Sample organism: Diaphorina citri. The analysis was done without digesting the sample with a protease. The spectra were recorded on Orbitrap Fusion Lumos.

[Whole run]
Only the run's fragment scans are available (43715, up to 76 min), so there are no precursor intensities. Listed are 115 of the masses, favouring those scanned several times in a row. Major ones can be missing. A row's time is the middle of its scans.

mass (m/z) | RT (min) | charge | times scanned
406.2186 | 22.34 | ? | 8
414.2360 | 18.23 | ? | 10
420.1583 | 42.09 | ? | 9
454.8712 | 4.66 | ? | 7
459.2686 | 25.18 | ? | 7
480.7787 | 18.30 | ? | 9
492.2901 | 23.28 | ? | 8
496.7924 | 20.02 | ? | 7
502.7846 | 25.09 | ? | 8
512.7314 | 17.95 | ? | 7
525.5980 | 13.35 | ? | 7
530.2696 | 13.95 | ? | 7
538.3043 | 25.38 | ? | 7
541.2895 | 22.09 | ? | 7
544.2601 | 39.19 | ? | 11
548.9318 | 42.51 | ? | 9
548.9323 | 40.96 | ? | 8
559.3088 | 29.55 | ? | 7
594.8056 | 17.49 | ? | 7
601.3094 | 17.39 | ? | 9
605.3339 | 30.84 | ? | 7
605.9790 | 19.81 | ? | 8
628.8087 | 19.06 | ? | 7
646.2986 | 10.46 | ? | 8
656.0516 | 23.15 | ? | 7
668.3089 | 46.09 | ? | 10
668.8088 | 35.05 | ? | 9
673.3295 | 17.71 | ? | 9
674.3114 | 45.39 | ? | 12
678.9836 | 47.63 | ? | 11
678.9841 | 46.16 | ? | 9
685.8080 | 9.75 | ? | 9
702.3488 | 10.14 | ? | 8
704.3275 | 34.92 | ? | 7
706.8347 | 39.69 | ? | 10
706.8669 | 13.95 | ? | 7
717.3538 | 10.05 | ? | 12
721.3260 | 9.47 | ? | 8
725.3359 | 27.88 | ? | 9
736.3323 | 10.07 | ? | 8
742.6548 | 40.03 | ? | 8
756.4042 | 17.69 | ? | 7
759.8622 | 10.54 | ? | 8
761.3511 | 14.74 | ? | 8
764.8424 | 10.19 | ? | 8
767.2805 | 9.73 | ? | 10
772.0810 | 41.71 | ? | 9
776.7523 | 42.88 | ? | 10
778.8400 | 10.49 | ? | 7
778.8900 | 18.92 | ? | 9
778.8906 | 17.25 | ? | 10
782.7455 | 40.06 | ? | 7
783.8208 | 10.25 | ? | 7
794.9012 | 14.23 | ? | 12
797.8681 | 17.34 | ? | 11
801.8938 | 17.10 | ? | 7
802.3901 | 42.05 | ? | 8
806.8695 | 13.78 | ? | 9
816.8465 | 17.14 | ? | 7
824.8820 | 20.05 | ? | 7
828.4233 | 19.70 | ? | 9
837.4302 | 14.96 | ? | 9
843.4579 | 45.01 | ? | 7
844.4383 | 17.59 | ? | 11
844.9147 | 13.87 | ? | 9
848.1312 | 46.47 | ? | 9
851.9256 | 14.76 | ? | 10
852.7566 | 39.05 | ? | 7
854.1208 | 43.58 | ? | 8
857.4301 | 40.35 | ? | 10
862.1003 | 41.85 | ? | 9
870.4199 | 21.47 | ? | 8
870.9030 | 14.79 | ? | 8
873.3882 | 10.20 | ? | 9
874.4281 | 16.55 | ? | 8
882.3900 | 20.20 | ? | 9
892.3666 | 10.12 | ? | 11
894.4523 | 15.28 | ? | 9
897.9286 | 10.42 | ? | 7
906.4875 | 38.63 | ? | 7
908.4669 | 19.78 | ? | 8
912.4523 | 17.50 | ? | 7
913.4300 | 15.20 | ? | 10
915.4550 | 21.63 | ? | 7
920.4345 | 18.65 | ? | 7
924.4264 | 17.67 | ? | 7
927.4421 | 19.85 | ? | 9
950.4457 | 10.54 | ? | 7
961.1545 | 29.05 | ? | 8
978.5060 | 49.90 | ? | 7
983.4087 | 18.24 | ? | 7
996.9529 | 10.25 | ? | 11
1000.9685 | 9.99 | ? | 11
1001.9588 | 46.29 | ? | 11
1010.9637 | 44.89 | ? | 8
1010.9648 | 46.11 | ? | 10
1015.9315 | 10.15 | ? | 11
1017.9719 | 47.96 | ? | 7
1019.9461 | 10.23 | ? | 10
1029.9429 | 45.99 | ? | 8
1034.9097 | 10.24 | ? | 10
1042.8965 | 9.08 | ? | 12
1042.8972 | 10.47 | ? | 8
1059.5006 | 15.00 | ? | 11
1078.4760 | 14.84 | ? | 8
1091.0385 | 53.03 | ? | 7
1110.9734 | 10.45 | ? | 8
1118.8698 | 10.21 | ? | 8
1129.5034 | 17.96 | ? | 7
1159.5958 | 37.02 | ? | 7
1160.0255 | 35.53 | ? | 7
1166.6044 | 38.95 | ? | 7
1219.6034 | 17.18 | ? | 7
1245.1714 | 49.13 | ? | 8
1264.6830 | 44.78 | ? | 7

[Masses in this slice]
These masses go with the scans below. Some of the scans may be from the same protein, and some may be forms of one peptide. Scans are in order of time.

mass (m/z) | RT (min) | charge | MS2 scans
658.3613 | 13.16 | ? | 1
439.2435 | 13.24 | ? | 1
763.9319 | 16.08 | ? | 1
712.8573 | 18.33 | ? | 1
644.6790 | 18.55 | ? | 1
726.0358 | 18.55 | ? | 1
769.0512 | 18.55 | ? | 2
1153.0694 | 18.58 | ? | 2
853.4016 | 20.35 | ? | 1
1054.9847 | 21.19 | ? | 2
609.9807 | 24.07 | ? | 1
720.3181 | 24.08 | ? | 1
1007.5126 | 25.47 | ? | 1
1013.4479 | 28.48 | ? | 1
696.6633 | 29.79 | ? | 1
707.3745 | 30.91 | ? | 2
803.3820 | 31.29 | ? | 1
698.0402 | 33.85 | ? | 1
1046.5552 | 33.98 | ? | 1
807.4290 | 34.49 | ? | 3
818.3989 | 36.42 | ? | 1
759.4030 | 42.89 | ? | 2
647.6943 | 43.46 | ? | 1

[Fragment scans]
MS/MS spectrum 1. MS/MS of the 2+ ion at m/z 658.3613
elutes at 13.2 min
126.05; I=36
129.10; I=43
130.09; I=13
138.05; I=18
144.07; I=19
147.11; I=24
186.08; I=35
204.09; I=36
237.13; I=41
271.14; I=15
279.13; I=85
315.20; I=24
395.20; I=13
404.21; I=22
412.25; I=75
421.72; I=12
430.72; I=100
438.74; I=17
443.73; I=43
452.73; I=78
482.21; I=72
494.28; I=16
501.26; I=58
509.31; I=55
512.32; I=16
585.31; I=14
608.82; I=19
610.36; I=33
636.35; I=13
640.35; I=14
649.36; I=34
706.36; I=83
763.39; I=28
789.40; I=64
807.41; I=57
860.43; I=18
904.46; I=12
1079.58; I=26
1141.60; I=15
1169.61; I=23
Assigned peaks:
m/z 129.10: y1-H2O
m/z 130.09: y1-NH3
m/z 147.11: y1
m/z 237.13: b2
m/z 315.20: y3
m/z 395.20: b7-H2O++
m/z 404.21: b7++
m/z 412.25: y4
m/z 443.73: b8-H2O++
m/z 452.73: b8++
m/z 494.28: b4
m/z 501.26: b9++
m/z 509.31: y5
m/z 585.31: b11++
m/z 608.82: y11++
m/z 610.36: y6
m/z 649.36: precursor-H2O++
m/z 706.36: b6
m/z 789.40: b7-H2O
m/z 807.41: b7
m/z 904.46: b8
m/z 1079.58: y10
m/z 1141.60: a11
m/z 1169.61: b11
Match: VHTRPDTPPPAK [0.99]
From: Ornithine aminotransferase (LOC103507688, A0A3Q0IPS2)

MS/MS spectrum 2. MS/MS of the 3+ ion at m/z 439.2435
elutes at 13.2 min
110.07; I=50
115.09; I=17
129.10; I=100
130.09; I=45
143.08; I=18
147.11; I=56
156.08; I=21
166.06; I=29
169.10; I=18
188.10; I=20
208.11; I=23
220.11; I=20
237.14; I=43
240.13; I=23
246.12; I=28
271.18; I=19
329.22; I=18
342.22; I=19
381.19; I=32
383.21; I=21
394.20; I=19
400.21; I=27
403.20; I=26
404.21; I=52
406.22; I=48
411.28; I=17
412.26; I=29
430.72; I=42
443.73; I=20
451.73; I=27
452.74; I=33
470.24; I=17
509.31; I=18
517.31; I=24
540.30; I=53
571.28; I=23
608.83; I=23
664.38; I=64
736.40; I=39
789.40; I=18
Same neutral mass as scan 1, at another charge and at about the same time. Recurring here: scan 1's b2, b7++, b8++, y1, y4, y5 and y11++.
Assigned peaks:
m/z 110.07: H immonium
m/z 129.10: y1-H2O
m/z 130.09: y1-NH3
m/z 147.11: y1
m/z 237.14: b2
m/z 404.21: b7++
m/z 406.22: y11+++
m/z 412.26: y4
m/z 443.73: b8-H2O++
m/z 452.74: b8++
m/z 470.24: int. TRPD
m/z 509.31: y5
m/z 540.30: y10++
m/z 608.83: y11++
m/z 789.40: b7-H2O
Match: VHTRPDTPPPAK [0.90]
From: Ornithine aminotransferase (LOC103507688, A0A3Q0IPS2)

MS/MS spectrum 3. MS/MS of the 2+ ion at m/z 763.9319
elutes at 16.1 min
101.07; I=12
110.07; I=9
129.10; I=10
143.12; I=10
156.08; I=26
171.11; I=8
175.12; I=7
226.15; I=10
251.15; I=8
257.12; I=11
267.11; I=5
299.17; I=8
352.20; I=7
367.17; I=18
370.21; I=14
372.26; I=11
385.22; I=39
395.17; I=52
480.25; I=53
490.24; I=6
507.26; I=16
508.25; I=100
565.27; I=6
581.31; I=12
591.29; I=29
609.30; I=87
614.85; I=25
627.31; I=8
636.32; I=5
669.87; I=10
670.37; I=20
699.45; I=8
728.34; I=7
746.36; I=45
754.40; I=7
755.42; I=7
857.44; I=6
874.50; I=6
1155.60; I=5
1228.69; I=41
Assigned peaks:
m/z 101.07: Q immonium
m/z 129.10: y1-H2O
m/z 143.12: a2
m/z 171.11: b2
m/z 299.17: b3
m/z 372.26: y3
m/z 614.85: y11++
m/z 669.87: y12-H2O++
m/z 670.37: y12-NH3++
m/z 755.42: precursor-NH3++
m/z 874.50: y8
m/z 1155.60: b11
m/z 1228.69: y11
Match: GIQPEKVNTSTPKK [0.90]
From: Protein FAM210B, mitochondrial-like (LOC103517254, A0A1S3DGG3)

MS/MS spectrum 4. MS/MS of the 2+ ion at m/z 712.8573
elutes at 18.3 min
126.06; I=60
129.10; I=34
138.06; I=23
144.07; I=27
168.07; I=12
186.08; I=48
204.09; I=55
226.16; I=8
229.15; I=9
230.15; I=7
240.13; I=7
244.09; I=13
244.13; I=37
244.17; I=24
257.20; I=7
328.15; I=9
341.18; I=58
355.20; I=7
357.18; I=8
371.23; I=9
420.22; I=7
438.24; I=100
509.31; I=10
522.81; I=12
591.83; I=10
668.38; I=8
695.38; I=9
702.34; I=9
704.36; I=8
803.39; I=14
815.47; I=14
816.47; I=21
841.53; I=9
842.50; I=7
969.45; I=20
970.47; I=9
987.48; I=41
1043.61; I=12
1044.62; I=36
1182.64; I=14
Assigned peaks:
m/z 240.13: b3-NH3
m/z 244.13: y2
m/z 341.18: y3
m/z 420.22: y4-H2O
m/z 438.24: y4
m/z 702.34: b8
m/z 803.39: b9
m/z 987.48: b11
Match: AKGSGDSVTPSPPPQ [0.90]
From: Uncharacterized protein LOC103517353 (LOC103517353, A0A3Q0JF22)

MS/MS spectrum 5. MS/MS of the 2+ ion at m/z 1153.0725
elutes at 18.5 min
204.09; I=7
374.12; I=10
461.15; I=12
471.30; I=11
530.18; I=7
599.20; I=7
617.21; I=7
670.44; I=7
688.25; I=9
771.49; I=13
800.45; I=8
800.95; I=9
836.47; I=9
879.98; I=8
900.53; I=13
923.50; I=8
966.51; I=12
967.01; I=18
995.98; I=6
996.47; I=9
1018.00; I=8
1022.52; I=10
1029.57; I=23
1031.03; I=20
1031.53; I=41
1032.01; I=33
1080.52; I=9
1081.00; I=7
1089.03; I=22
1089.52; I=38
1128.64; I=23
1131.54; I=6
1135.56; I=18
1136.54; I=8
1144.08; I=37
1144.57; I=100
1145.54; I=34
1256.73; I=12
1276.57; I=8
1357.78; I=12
Assigned peaks:
m/z 374.12: b3
m/z 461.15: b4
m/z 471.30: y4
m/z 530.18: b5-H2O
m/z 617.21: b6-H2O
m/z 670.44: y6
m/z 688.25: b7-H2O
m/z 771.49: y7
m/z 800.45: y14++
m/z 800.95: y14++ isotope
m/z 900.53: y8
m/z 966.51: y18++
m/z 967.01: y18++ isotope
m/z 995.98: b18++
m/z 996.47: b18++ isotope
m/z 1022.52: y19-NH3++
m/z 1029.57: y9
m/z 1031.03: y19++
m/z 1031.53: y19++ isotope
m/z 1128.64: y10
m/z 1256.73: y11
m/z 1276.57: b12
m/z 1357.78: y12
Match: (+42.01)-SDESSSANQTKVEETAKRAPK [0.99]
From: Nucleolin (LOC103514540, A0A3Q0J3Y4)

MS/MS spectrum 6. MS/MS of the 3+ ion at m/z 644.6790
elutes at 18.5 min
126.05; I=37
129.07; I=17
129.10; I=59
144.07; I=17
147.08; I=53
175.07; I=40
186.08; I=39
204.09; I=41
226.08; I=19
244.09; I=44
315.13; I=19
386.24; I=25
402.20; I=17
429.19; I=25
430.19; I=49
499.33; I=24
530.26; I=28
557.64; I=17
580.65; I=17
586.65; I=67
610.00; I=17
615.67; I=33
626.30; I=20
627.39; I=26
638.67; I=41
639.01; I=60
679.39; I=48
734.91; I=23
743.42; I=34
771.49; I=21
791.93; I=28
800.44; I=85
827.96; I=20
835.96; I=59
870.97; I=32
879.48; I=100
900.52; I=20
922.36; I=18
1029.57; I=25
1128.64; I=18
Relative to scan 5, this peptide measures about 373.12 Da lighter. The peaks in common include scan 5's y8, y9, y10 and y14++.
Assigned peaks:
m/z 129.10: y1-H2O
m/z 147.08: a2
m/z 175.07: b2
m/z 244.09: b3-H2O
m/z 315.13: b4-H2O
m/z 386.24: y7++
m/z 557.64: y15+++
m/z 586.65: y16+++
m/z 615.67: y17+++
m/z 638.67: precursor-H2O+++
m/z 639.01: precursor-NH3+++
m/z 679.39: y12++
m/z 734.91: y13-NH3++
m/z 743.42: y13++
m/z 791.93: y14-NH3++
m/z 800.44: y14++
m/z 835.96: y15++
m/z 870.97: y16-NH3++
m/z 879.48: y16++
m/z 900.52: y8
m/z 1029.57: y9
m/z 1128.64: y10
Match: SSSANQTKVEETAKRAPK [0.99]
From: Nucleolin (LOC103514540, A0A3Q0J3Y4)

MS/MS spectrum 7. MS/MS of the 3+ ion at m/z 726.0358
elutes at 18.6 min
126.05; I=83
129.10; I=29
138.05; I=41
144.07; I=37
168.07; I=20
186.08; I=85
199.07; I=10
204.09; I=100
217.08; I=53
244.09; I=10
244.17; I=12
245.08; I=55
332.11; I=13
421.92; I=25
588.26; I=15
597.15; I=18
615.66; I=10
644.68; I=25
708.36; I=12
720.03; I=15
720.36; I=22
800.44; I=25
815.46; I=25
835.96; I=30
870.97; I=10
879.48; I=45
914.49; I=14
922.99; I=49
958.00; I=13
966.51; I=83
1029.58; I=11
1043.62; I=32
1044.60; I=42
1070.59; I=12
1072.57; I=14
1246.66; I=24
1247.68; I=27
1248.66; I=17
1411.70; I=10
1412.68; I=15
Against scan 6, the neutral mass is about 244.07 Da heavier. Recurring here: that scan's y14++, y15++, y16++ and y17+++.
Assigned peaks:
m/z 129.10: y1-H2O
m/z 217.08: a2
m/z 244.17: y2
m/z 245.08: b2
m/z 332.11: b3
m/z 615.66: y17+++
m/z 644.68: y18+++
m/z 720.03: precursor-H2O+++
m/z 720.36: precursor-NH3+++
m/z 800.44: y14++
m/z 835.96: y15++
m/z 870.97: y16-NH3++
m/z 879.48: y16++
m/z 914.49: y17-NH3++
m/z 922.99: y17++
m/z 958.00: y18-NH3++
m/z 966.51: y18++
Match: DESSSANQTKVEETAKRAPK [0.90]
From: Nucleolin (LOC103514540, A0A3Q0J3Y4)

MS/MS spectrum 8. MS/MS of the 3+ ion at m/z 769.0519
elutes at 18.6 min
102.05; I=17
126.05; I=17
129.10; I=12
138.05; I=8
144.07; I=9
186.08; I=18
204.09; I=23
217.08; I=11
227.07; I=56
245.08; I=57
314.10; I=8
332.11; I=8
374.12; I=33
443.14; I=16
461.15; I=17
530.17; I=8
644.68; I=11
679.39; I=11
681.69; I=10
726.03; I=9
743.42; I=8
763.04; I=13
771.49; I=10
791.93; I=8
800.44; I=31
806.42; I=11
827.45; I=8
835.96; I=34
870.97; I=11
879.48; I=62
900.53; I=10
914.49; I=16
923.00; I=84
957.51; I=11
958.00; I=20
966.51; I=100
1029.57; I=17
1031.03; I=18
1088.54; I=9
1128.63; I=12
Same neutral mass as scan 5, at another charge and at about the same time. The peaks in common include scan 5's b4, y7, y8, y9, y10, y14++, y18++ and y19++.
Assigned peaks:
m/z 102.05: a1
m/z 129.10: y1-H2O
m/z 217.08: a2
m/z 227.07: b2-H2O
m/z 245.08: b2
m/z 314.10: int. DES-H2O
m/z 332.11: int. DES
m/z 374.12: b3
m/z 443.14: b4-H2O
m/z 461.15: b4
m/z 530.17: b5-H2O
m/z 644.68: y18+++
m/z 679.39: y12++
m/z 726.03: y20+++
m/z 743.42: y13++
m/z 763.04: precursor-H2O+++
m/z 771.49: y7
m/z 791.93: y14-NH3++
m/z 800.44: y14++
m/z 827.45: y15-NH3++
m/z 835.96: y15++
m/z 870.97: y16-NH3++
m/z 879.48: y16++
m/z 900.53: y8
m/z 914.49: y17-NH3++
m/z 923.00: y17++
m/z 957.51: y18-H2O++
m/z 958.00: y18-NH3++
m/z 966.51: y18++
m/z 1029.57: y9
m/z 1031.03: y19++
m/z 1088.54: y20++
m/z 1128.63: y10
Match: (+42.01)-SDESSSANQTKVEETAKRAPK [0.99]
From: Nucleolin (LOC103514540, A0A3Q0J3Y4)

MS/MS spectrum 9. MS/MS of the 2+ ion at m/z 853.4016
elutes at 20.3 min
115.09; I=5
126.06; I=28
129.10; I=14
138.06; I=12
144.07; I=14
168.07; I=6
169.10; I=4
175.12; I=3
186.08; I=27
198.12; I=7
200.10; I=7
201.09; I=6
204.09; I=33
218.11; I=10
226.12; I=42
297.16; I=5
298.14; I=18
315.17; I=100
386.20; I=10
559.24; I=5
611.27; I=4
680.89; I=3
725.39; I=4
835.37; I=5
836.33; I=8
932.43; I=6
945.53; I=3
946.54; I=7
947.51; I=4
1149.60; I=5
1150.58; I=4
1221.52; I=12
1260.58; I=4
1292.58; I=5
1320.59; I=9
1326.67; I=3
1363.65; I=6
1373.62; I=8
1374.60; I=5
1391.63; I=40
Assigned peaks:
m/z 169.10: int. AP
m/z 198.12: b2-H2O
m/z 200.10: y2-H2O
m/z 201.09: y2-NH3
m/z 218.11: y2
m/z 226.12: int. PQ
m/z 297.16: y3-H2O
m/z 298.14: y3-NH3
m/z 315.17: y3
m/z 386.20: y4
m/z 611.27: b12++
m/z 932.43: b9
m/z 1221.52: b12
m/z 1320.59: b13
m/z 1373.62: b14-H2O
m/z 1374.60: b14-NH3
m/z 1391.63: b14
Match: SKLGDSSQESSDVAPQA [0.90]
From: Uncharacterized protein LOC103523210 (LOC103523210, A0A1S3DR14)

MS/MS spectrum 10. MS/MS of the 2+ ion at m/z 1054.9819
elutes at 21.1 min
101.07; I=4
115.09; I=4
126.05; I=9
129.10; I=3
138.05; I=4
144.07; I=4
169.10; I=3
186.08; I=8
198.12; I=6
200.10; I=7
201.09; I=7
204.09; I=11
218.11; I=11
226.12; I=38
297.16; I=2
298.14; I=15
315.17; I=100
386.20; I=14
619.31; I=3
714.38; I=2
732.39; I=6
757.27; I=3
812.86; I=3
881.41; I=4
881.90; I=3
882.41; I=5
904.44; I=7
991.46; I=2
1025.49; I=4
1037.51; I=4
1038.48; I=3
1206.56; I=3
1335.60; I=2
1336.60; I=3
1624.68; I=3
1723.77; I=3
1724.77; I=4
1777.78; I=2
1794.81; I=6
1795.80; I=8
Relative to scan 9, this peptide measures about 403.16 Da heavier. Shared peaks include that scan's y2, y3 and y4. Shifted by that mass, divided by the ion's charge: scan 9's b9 to 1335.60 (b14 here), b12 to 1624.68 (b17 here), b12++ to 812.86 (b17++ here), b13 to 1723.77 (b18 here), b14 to 1794.81 (b19 here).
Assigned peaks:
m/z 101.07: Q immonium
m/z 169.10: int. AP
m/z 198.12: int. PQ-CO
m/z 200.10: y2-H2O
m/z 201.09: y2-NH3
m/z 218.11: y2
m/z 226.12: int. PQ
m/z 297.16: y3-H2O
m/z 298.14: y3-NH3
m/z 315.17: y3
m/z 386.20: y4
m/z 619.31: b7
m/z 714.38: b8-H2O
m/z 732.39: b8
m/z 812.86: b17++
m/z 904.44: b10
m/z 991.46: b11
m/z 1206.56: b13
m/z 1335.60: b14
m/z 1336.60: b14 isotope
m/z 1624.68: b17
m/z 1723.77: b18
m/z 1724.77: b18 isotope
m/z 1777.78: b19-NH3
m/z 1794.81: b19
m/z 1795.80: b19 isotope
Match: TSGASSKLGDSSQESSDVAPQA [0.90]
From: Uncharacterized protein LOC103523210 (LOC103523210, A0A1S3DR14)

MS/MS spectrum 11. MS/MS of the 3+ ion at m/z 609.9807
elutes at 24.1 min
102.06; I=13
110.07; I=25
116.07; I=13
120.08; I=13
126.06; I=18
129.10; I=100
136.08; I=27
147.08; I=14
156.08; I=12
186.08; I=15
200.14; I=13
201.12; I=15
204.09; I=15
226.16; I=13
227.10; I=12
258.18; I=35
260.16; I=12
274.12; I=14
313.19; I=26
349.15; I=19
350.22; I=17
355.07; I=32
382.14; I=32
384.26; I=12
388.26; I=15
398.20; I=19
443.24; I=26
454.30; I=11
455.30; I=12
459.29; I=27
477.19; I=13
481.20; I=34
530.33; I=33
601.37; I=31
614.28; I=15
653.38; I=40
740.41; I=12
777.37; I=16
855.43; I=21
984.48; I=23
Assigned peaks:
m/z 102.06: E immonium
m/z 147.08: y1
m/z 260.16: y2
m/z 384.26: int. AAKI
m/z 388.26: y3
m/z 443.24: b4
m/z 459.29: y4
m/z 530.33: y5
m/z 601.37: y6
m/z 614.28: b11++
m/z 653.38: b6
m/z 740.41: b7
m/z 855.43: b8
m/z 984.48: b9
Match: ATRNPISDENEAAAKIQ [0.99]
From: IQ domain-containing protein N (LOC103518168, A0A3Q0JFN5)

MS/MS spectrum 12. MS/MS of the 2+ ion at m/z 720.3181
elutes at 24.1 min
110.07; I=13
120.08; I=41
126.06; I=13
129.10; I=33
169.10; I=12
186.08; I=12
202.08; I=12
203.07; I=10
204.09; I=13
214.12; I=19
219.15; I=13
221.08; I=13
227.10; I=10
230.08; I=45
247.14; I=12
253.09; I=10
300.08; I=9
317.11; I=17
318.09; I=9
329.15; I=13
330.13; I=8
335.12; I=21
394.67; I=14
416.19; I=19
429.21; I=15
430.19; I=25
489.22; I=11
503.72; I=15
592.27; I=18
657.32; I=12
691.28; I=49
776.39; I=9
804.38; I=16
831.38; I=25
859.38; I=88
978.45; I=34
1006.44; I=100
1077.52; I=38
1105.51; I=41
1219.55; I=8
Assigned peaks:
m/z 120.08: F immonium
m/z 169.10: int. PA
m/z 202.08: int. SN
m/z 203.07: b2
m/z 214.12: int. VN
m/z 219.15: int. FV-CO
m/z 221.08: y2
m/z 230.08: int. ND
m/z 247.14: int. FV
m/z 317.11: y3-H2O
m/z 329.15: int. VND
m/z 335.12: y3
m/z 394.67: b7++
m/z 430.19: b8++
m/z 489.22: int. MRSN
m/z 503.72: b9++
m/z 691.28: b6
m/z 831.38: a8
m/z 859.38: b8
m/z 978.45: a9
m/z 1006.44: b9
m/z 1077.52: a10
m/z 1105.51: b10
m/z 1219.55: b11
Match: SDMRSNPAFVNDS [0.99]
From: Scavenger receptor class B member 1 (LOC103524314, A0A3Q0JPK7)

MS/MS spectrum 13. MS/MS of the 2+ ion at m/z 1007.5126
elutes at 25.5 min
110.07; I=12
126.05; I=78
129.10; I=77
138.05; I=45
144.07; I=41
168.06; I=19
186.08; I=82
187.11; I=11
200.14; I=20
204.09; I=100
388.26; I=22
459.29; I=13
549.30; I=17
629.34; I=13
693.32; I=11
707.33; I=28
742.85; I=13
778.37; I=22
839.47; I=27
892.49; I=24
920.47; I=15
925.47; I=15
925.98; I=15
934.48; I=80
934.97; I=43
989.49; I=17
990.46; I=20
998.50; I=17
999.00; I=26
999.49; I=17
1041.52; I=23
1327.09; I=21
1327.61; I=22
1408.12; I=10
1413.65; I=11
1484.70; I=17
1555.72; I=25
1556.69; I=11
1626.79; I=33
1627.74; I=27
Relative to scan 11, this peptide measures about 186.09 Da heavier. Shared peaks include scan 11's y3 and y4. Moved by the same mass, divided by the ion's charge: scan 11's b4 to 629.34 (b6 here), b6 to 839.47 (b8 here), b8 to 1041.52 (b10 here), b11++ to 707.33 (b13++ here).
Assigned peaks:
m/z 187.11: b2
m/z 388.26: y3
m/z 459.29: y4
m/z 629.34: b6
m/z 707.33: b13++
m/z 742.85: b14++
m/z 778.37: b15++
m/z 839.47: b8
m/z 925.47: b18-H2O++
m/z 925.98: b18-NH3++
m/z 934.48: b18++
m/z 998.50: precursor-H2O++
m/z 999.00: precursor-NH3++
m/z 1041.52: b10
m/z 1413.65: b13
m/z 1484.70: b14
m/z 1555.72: b15
m/z 1626.79: b16
Match: VSATRNPISDENEAAAKIQ [0.99]
From: IQ domain-containing protein N (LOC103518168, A0A3Q0JFN5)

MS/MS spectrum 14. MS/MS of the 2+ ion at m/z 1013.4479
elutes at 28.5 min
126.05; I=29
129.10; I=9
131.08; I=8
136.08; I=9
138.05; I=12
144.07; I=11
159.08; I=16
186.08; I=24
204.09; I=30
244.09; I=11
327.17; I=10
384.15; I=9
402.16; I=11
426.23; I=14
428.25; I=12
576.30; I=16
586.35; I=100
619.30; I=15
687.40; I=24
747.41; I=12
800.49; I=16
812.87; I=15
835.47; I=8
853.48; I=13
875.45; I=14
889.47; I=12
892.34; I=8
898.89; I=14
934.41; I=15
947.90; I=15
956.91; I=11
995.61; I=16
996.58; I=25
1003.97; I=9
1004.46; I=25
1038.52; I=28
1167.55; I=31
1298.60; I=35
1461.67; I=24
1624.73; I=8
Assigned peaks:
m/z 131.08: a2
m/z 136.08: Y immonium
m/z 159.08: b2
m/z 244.09: int. AGD
m/z 384.15: b5-H2O
m/z 402.16: b5
m/z 619.30: y5
m/z 747.41: y6
m/z 812.87: y12++
m/z 875.45: y7
m/z 898.89: y14++
m/z 934.41: y15++
m/z 947.90: b16++
m/z 1038.52: y8
m/z 1167.55: y9
m/z 1298.60: y10
m/z 1461.67: y11
m/z 1624.73: y12
Match: SAAGDYYMEYQKRESDI [0.99]
From: Uncharacterized protein LOC103513672 isoform X1 (LOC103513672, A0A1S3D8Q0)

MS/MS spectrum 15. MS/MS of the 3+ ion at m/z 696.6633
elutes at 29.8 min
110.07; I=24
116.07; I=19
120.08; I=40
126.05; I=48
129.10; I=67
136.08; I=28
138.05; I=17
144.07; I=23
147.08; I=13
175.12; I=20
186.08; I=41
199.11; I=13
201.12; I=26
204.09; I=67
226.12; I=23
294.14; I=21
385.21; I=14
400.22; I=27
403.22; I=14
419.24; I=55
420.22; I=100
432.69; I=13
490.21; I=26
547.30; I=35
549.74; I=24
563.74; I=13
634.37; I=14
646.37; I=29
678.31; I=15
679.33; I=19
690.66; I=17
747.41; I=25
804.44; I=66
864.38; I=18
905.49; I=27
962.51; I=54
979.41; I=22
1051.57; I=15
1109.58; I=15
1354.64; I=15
Assigned peaks:
m/z 120.08: F immonium
m/z 136.08: Y immonium
m/z 175.12: y1
m/z 201.12: int. TV
m/z 226.12: int. QP
m/z 419.24: y3
m/z 432.69: b7++
m/z 490.21: b8++
m/z 547.30: y4
m/z 563.74: b9++
m/z 646.37: y5
m/z 690.66: precursor-H2O+++
m/z 747.41: y6
m/z 804.44: y7
m/z 864.38: b7
m/z 905.49: y8
m/z 962.51: y9
m/z 979.41: b8
m/z 1109.58: y10
Match: DYRKDGEDFGTGTVQPFR [0.99]
From: J domain-containing protein DDB_G0295729 (LOC103514053, A0A3Q0J7H3)

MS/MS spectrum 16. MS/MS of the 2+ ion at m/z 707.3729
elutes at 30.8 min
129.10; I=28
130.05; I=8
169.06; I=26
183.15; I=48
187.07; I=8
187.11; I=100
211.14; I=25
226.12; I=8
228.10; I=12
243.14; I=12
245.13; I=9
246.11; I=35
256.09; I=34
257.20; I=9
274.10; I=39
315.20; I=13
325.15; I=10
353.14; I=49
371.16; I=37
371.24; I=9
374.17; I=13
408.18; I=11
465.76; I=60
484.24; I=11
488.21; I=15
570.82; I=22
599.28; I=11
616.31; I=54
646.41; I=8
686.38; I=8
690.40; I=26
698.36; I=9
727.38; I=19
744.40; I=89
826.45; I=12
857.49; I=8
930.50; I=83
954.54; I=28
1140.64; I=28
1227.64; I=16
Assigned peaks:
m/z 130.05: b1
m/z 169.06: b2-H2O
m/z 183.15: int. PL-CO
m/z 187.07: b2
m/z 187.11: y2
m/z 211.14: int. PL
m/z 243.14: int. NK
m/z 245.13: int. PF
m/z 246.11: a3
m/z 256.09: b3-H2O
m/z 257.20: int. KK
m/z 274.10: b3
m/z 315.20: y3
m/z 353.14: b4-H2O
m/z 371.16: b4
m/z 374.17: int. PFE
m/z 465.76: y8++
m/z 484.24: b5
m/z 488.21: int. PFEN
m/z 570.82: y10++
m/z 616.31: int. PFENK
m/z 686.38: y6
m/z 698.36: precursor-H2O++
m/z 744.40: int. PFENKK
m/z 930.50: y8
m/z 1140.64: y10
m/z 1227.64: b11
Match: (+42.01)-SGSPLPFENKKPA [0.99]
From: LOW QUALITY PROTEIN: cold shock domain-containing protein CG9705-like (LOC103507303, A0A1S3CZ12)

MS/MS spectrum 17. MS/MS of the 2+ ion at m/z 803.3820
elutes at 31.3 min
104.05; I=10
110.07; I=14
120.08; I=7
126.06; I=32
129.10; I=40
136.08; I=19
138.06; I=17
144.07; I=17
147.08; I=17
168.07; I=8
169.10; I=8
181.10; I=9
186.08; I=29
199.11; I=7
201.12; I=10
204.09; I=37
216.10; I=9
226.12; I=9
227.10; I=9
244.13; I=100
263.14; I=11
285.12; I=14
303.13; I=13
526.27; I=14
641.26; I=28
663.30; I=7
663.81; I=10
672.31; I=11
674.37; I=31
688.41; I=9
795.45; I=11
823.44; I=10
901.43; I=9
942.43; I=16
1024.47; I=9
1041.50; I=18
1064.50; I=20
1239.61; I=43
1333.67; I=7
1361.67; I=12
Assigned peaks:
m/z 104.05: M immonium
m/z 226.12: b2-H2O
m/z 227.10: b2-NH3
m/z 244.13: b2
m/z 263.14: y2
m/z 285.12: int. SNT-H2O
m/z 303.13: int. SNT
m/z 663.30: b12-H2O++
m/z 663.81: b12-NH3++
m/z 672.31: b12++
m/z 942.43: b8
m/z 1024.47: b9-NH3
m/z 1041.50: b9
Match: DKNNEQNVVSNTML [0.90]
From: J domain-containing protein DDB_G0295729 (LOC103514053, A0A3Q0J7H3)

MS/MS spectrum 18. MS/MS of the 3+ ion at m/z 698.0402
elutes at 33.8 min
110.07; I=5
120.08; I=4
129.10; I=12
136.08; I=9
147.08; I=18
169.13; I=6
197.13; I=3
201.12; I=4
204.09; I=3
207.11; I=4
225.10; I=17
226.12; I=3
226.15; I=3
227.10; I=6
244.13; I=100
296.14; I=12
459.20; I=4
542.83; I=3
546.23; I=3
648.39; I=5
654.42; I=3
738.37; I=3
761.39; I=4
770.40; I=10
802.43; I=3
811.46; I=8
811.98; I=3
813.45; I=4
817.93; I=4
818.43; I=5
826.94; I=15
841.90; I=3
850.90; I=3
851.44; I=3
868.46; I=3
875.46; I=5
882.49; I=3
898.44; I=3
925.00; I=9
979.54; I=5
Assigned peaks:
m/z 110.07: H immonium
m/z 136.08: Y immonium
m/z 147.08: y1
m/z 169.13: int. PV-CO
m/z 197.13: int. PV
m/z 201.12: int. VT
m/z 225.10: b2
m/z 226.15: int. KP
m/z 227.10: y2-NH3
m/z 244.13: y2
m/z 296.14: b3
m/z 459.20: b4
m/z 546.23: b5
m/z 761.39: b14-H2O++
m/z 770.40: b14++
m/z 802.43: b7
m/z 817.93: b15-H2O++
m/z 818.43: b15-NH3++
m/z 826.94: b15++
m/z 875.46: b16++
m/z 925.00: b17++
Match: SHAYSKKPPVTIDDLPVPQ [0.99]
From: Uncharacterized protein LOC103524184 (LOC103524184, A0A1S3DT23)

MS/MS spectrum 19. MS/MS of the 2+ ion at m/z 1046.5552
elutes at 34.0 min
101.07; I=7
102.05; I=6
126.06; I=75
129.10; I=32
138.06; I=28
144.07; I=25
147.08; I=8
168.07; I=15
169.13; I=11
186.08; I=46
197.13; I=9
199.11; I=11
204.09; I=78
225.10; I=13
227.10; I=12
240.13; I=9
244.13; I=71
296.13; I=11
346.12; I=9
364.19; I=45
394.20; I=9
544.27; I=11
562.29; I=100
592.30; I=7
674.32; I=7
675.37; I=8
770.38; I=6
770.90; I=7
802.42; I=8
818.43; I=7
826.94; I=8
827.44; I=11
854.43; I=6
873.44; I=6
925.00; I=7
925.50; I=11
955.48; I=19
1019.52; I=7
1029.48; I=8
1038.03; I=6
Same neutral mass as scan 18, in a different charge state and at about the same time. Shared peaks include scan 18's b2, b3, b7, b14++, b15++, b17++, y1 and y2.
Assigned peaks:
m/z 101.07: Q immonium
m/z 147.08: y1
m/z 225.10: b2
m/z 227.10: y2-NH3
m/z 244.13: y2
m/z 296.13: b3
m/z 674.32: b6
m/z 770.38: b14++
m/z 802.42: b7
m/z 818.43: b15-NH3++
m/z 826.94: b15++
m/z 827.44: b15++ isotope
m/z 925.00: b17++
m/z 925.50: y17-H2O++
m/z 1038.03: precursor-NH3++
Match: SHAYSKKPPVTIDDLPVPQ [0.90]
From: Uncharacterized protein LOC103524184 (LOC103524184, A0A1S3DT23)

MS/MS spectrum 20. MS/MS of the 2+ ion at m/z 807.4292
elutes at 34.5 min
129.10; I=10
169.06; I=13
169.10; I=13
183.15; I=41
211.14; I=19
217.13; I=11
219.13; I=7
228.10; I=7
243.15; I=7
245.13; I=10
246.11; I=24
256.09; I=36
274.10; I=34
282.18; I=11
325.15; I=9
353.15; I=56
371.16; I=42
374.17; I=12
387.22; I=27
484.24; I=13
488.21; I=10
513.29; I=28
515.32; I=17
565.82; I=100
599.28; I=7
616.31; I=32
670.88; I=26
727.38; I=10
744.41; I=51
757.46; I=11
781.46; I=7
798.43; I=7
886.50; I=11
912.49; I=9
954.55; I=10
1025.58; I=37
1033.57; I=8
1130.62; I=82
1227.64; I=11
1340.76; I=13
Compared with scan 16, this peptide measures about 200.11 Da heavier. The peaks in common include that scan's b3, b4, b5 and b11. Shifted by that mass, divided by the ion's charge: scan 16's y2 to 387.22 (y4 here), y3 to 515.32 (y5 here), y6 to 886.50 (y8 here), y8 to 1130.62 (y10 here), y8++ to 565.82 (y10++ here).
Assigned peaks:
m/z 169.06: b2-H2O
m/z 169.10: int. PA
m/z 183.15: int. PL-CO
m/z 211.14: int. PL
m/z 217.13: int. PF-CO
m/z 219.13: y2
m/z 243.15: int. NK
m/z 245.13: int. PF
m/z 246.11: a3
m/z 256.09: b3-H2O
m/z 274.10: b3
m/z 282.18: int. PAL
m/z 353.15: b4-H2O
m/z 371.16: b4
m/z 374.17: int. PFE
m/z 387.22: y4
m/z 484.24: b5
m/z 488.21: int. PFEN
m/z 515.32: y5
m/z 565.82: y10++
m/z 616.31: int. PFENK
m/z 670.88: y12++
m/z 744.41: int. PFENKK
m/z 757.46: y7
m/z 798.43: precursor-H2O++
m/z 886.50: y8
m/z 1033.57: y9
m/z 1130.62: y10
m/z 1227.64: b11
m/z 1340.76: y12
Match: (+42.01)-SGSPLPFENKKPALS [0.99]
From: LOW QUALITY PROTEIN: cold shock domain-containing protein CG9705-like (LOC103507303, A0A1S3CZ12)

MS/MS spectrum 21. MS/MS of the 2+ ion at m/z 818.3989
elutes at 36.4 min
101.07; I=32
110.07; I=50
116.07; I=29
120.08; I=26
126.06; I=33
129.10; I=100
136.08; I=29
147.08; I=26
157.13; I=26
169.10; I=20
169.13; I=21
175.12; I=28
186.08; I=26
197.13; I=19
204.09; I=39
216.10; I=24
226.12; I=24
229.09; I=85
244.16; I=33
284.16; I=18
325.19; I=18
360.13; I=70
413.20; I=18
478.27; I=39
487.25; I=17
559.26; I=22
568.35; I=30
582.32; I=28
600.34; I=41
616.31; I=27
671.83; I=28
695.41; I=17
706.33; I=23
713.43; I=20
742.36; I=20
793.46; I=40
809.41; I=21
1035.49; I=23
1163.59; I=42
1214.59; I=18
Assigned peaks:
m/z 101.07: Q immonium
m/z 110.07: H immonium
m/z 120.08: F immonium
m/z 147.08: y1
m/z 229.09: b2
m/z 360.13: b3
m/z 559.26: y4
m/z 671.83: b11++
m/z 706.33: y5
m/z 1035.49: y8
m/z 1163.59: y9
m/z 1214.59: b10
Match: NNMIKTIDFHQFQ [0.99]
From: type I protein arginine methyltransferase (LOC103509000, A0A1S4EB77)

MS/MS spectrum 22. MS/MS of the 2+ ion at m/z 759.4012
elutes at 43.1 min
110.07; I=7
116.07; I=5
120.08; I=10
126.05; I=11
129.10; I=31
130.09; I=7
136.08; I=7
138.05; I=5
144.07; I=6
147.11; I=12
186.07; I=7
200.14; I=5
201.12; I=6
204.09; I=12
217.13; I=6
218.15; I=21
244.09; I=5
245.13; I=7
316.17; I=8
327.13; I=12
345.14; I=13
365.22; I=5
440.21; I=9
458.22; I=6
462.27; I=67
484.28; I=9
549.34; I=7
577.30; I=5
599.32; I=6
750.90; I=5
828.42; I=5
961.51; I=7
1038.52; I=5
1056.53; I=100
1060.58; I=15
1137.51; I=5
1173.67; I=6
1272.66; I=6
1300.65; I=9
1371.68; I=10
Assigned peaks:
m/z 120.08: F immonium
m/z 129.10: y1-H2O
m/z 130.09: y1-NH3
m/z 147.11: y1
m/z 200.14: y2-H2O
m/z 201.12: y2-NH3
m/z 217.13: int. PF-CO
m/z 218.15: y2
m/z 244.09: b2
m/z 245.13: int. PF
m/z 316.17: int. PFA
m/z 327.13: b3-H2O
m/z 345.14: b3
m/z 365.22: y3
m/z 440.21: b4-H2O
m/z 458.22: b4
m/z 462.27: y4
m/z 577.30: y5
m/z 828.42: b7
m/z 961.51: y8
m/z 1038.52: b9-H2O
m/z 1056.53: b9
m/z 1060.58: y9
m/z 1173.67: y10
m/z 1272.66: a11
m/z 1300.65: b11
m/z 1371.68: b12
Match: (+42.01)-SNTIVDRIDPFAK [0.99]
From: Serine/threonine-protein phosphatase 2A 56 kDa regulatory subunit epsilon isoform-like (LOC103515990, A0A3Q0JB73)

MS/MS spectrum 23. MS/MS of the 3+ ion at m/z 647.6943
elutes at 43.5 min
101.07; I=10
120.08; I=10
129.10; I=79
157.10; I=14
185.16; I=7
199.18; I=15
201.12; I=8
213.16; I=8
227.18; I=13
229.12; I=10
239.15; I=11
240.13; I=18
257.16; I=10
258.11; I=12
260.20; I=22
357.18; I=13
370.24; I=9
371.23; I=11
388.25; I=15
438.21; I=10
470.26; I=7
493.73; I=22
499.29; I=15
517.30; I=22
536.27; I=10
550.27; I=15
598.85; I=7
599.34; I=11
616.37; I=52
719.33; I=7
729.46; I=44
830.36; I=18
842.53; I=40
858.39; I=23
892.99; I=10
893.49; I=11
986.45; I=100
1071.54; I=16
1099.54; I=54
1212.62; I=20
Assigned peaks:
m/z 101.07: Q immonium
m/z 129.10: a2
m/z 157.10: b2
m/z 185.16: int. IV-CO
m/z 199.18: int. IL-CO
m/z 201.12: int. VE-CO
m/z 213.16: int. IV
m/z 227.18: int. IL
m/z 229.12: int. VE
m/z 257.16: int. QK
m/z 258.11: int. EQ
m/z 260.20: y2
m/z 357.18: int. VEQ
m/z 370.24: y3-H2O
m/z 371.23: y3-NH3
m/z 388.25: y3
m/z 470.26: int. IVEQ
m/z 493.73: b9++
m/z 499.29: y4-H2O
m/z 517.30: y4
m/z 550.27: b10++
m/z 599.34: y5-NH3
m/z 616.37: y5
m/z 842.53: y7
m/z 858.39: b8
m/z 892.99: y15++
m/z 893.49: y15++ isotope
m/z 986.45: b9
m/z 1071.54: a10
m/z 1099.54: b10
m/z 1212.62: b11
Match: GVSDRVDEQILIVEQKL [0.99]
From: LOW QUALITY PROTEIN: uncharacterized protein LOC103513589 (LOC103513589, A0A1S3DA04)

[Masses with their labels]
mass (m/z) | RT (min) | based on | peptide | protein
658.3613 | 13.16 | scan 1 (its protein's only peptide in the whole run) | VHTRPDTPPPAK | Ornithine aminotransferase (A0A3Q0IPS2) (rests on one peptide)
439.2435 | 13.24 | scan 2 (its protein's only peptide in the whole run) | VHTRPDTPPPAK | Ornithine aminotransferase (A0A3Q0IPS2) (rests on one peptide)
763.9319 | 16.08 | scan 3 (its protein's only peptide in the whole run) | GIQPEKVNTSTPKK | Protein FAM210B, mitochondrial-like (A0A1S3DGG3) (rests on one peptide)
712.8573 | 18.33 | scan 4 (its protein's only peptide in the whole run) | AKGSGDSVTPSPPPQ | Uncharacterized protein LOC103517353 (A0A3Q0JF22) (rests on one peptide)
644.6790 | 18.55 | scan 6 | SSSANQTKVEETAKRAPK | Nucleolin (A0A3Q0J3Y4)
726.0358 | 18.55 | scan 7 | DESSSANQTKVEETAKRAPK | Nucleolin (A0A3Q0J3Y4)
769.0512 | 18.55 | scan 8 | (+42.01)-SDESSSANQTKVEETAKRAPK | Nucleolin (A0A3Q0J3Y4)
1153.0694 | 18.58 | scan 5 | (+42.01)-SDESSSANQTKVEETAKRAPK | Nucleolin (A0A3Q0J3Y4)
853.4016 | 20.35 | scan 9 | SKLGDSSQESSDVAPQA | Uncharacterized protein LOC103523210 (A0A1S3DR14)
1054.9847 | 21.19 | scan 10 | TSGASSKLGDSSQESSDVAPQA | Uncharacterized protein LOC103523210 (A0A1S3DR14)
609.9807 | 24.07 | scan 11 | ATRNPISDENEAAAKIQ | IQ domain-containing protein N (A0A3Q0JFN5)
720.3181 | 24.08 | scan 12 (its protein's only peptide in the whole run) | SDMRSNPAFVNDS | Scavenger receptor class B member 1 (A0A3Q0JPK7) (rests on one peptide)
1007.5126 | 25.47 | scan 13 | VSATRNPISDENEAAAKIQ | IQ domain-containing protein N (A0A3Q0JFN5)
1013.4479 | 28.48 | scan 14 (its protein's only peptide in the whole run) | SAAGDYYMEYQKRESDI | Uncharacterized protein LOC103513672 isoform X1 (A0A1S3D8Q0) (rests on one peptide)
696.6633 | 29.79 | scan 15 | DYRKDGEDFGTGTVQPFR | J domain-containing protein DDB_G0295729 (A0A3Q0J7H3)
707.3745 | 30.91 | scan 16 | (+42.01)-SGSPLPFENKKPA | LOW QUALITY PROTEIN: cold shock domain-containing protein CG9705-like (A0A1S3CZ12)
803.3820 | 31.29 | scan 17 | DKNNEQNVVSNTML | J domain-containing protein DDB_G0295729 (A0A3Q0J7H3)
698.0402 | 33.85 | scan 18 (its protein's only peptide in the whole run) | SHAYSKKPPVTIDDLPVPQ | Uncharacterized protein LOC103524184 (A0A1S3DT23) (rests on one peptide)
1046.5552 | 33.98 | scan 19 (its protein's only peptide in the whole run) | SHAYSKKPPVTIDDLPVPQ | Uncharacterized protein LOC103524184 (A0A1S3DT23) (rests on one peptide)
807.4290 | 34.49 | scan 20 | (+42.01)-SGSPLPFENKKPALS | LOW QUALITY PROTEIN: cold shock domain-containing protein CG9705-like (A0A1S3CZ12)
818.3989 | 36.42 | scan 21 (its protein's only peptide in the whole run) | NNMIKTIDFHQFQ | type I protein arginine methyltransferase (A0A1S4EB77) (rests on one peptide)
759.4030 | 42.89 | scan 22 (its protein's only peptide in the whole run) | (+42.01)-SNTIVDRIDPFAK | Serine/threonine-protein phosphatase 2A 56 kDa regulatory subunit epsilon isoform-like (A0A3Q0JB73) (rests on one peptide)
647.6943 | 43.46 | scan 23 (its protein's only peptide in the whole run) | GVSDRVDEQILIVEQKL | LOW QUALITY PROTEIN: uncharacterized protein LOC103513589 (A0A1S3DA04) (rests on one peptide)

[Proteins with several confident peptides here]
- Scans 5, 6, 7 and 8: 3 peptides of Nucleolin (LOC103514540, A0A3Q0J3Y4). These scans cover residues 2-22 of its 158 residues.
- Scans 9 and 10: 2 peptides of Uncharacterized protein LOC103523210 (LOC103523210, A0A1S3DR14). These scans cover residues 62-83 of its 117 residues.
- Scans 11 and 13: 2 peptides of IQ domain-containing protein N (LOC103518168, A0A3Q0JFN5). These scans cover residues 2-20 of its 109 residues.
- Scans 15 and 17: 2 peptides of J domain-containing protein DDB_G0295729 (LOC103514053, A0A3Q0J7H3). These scans cover residues 239-256 and 823-836 of its 880 residues.
- Scans 16 and 20: 2 peptides of LOW QUALITY PROTEIN: cold shock domain-containing protein CG9705-like (LOC103507303, A0A1S3CZ12). These scans cover residues 2-16 of its 149 residues.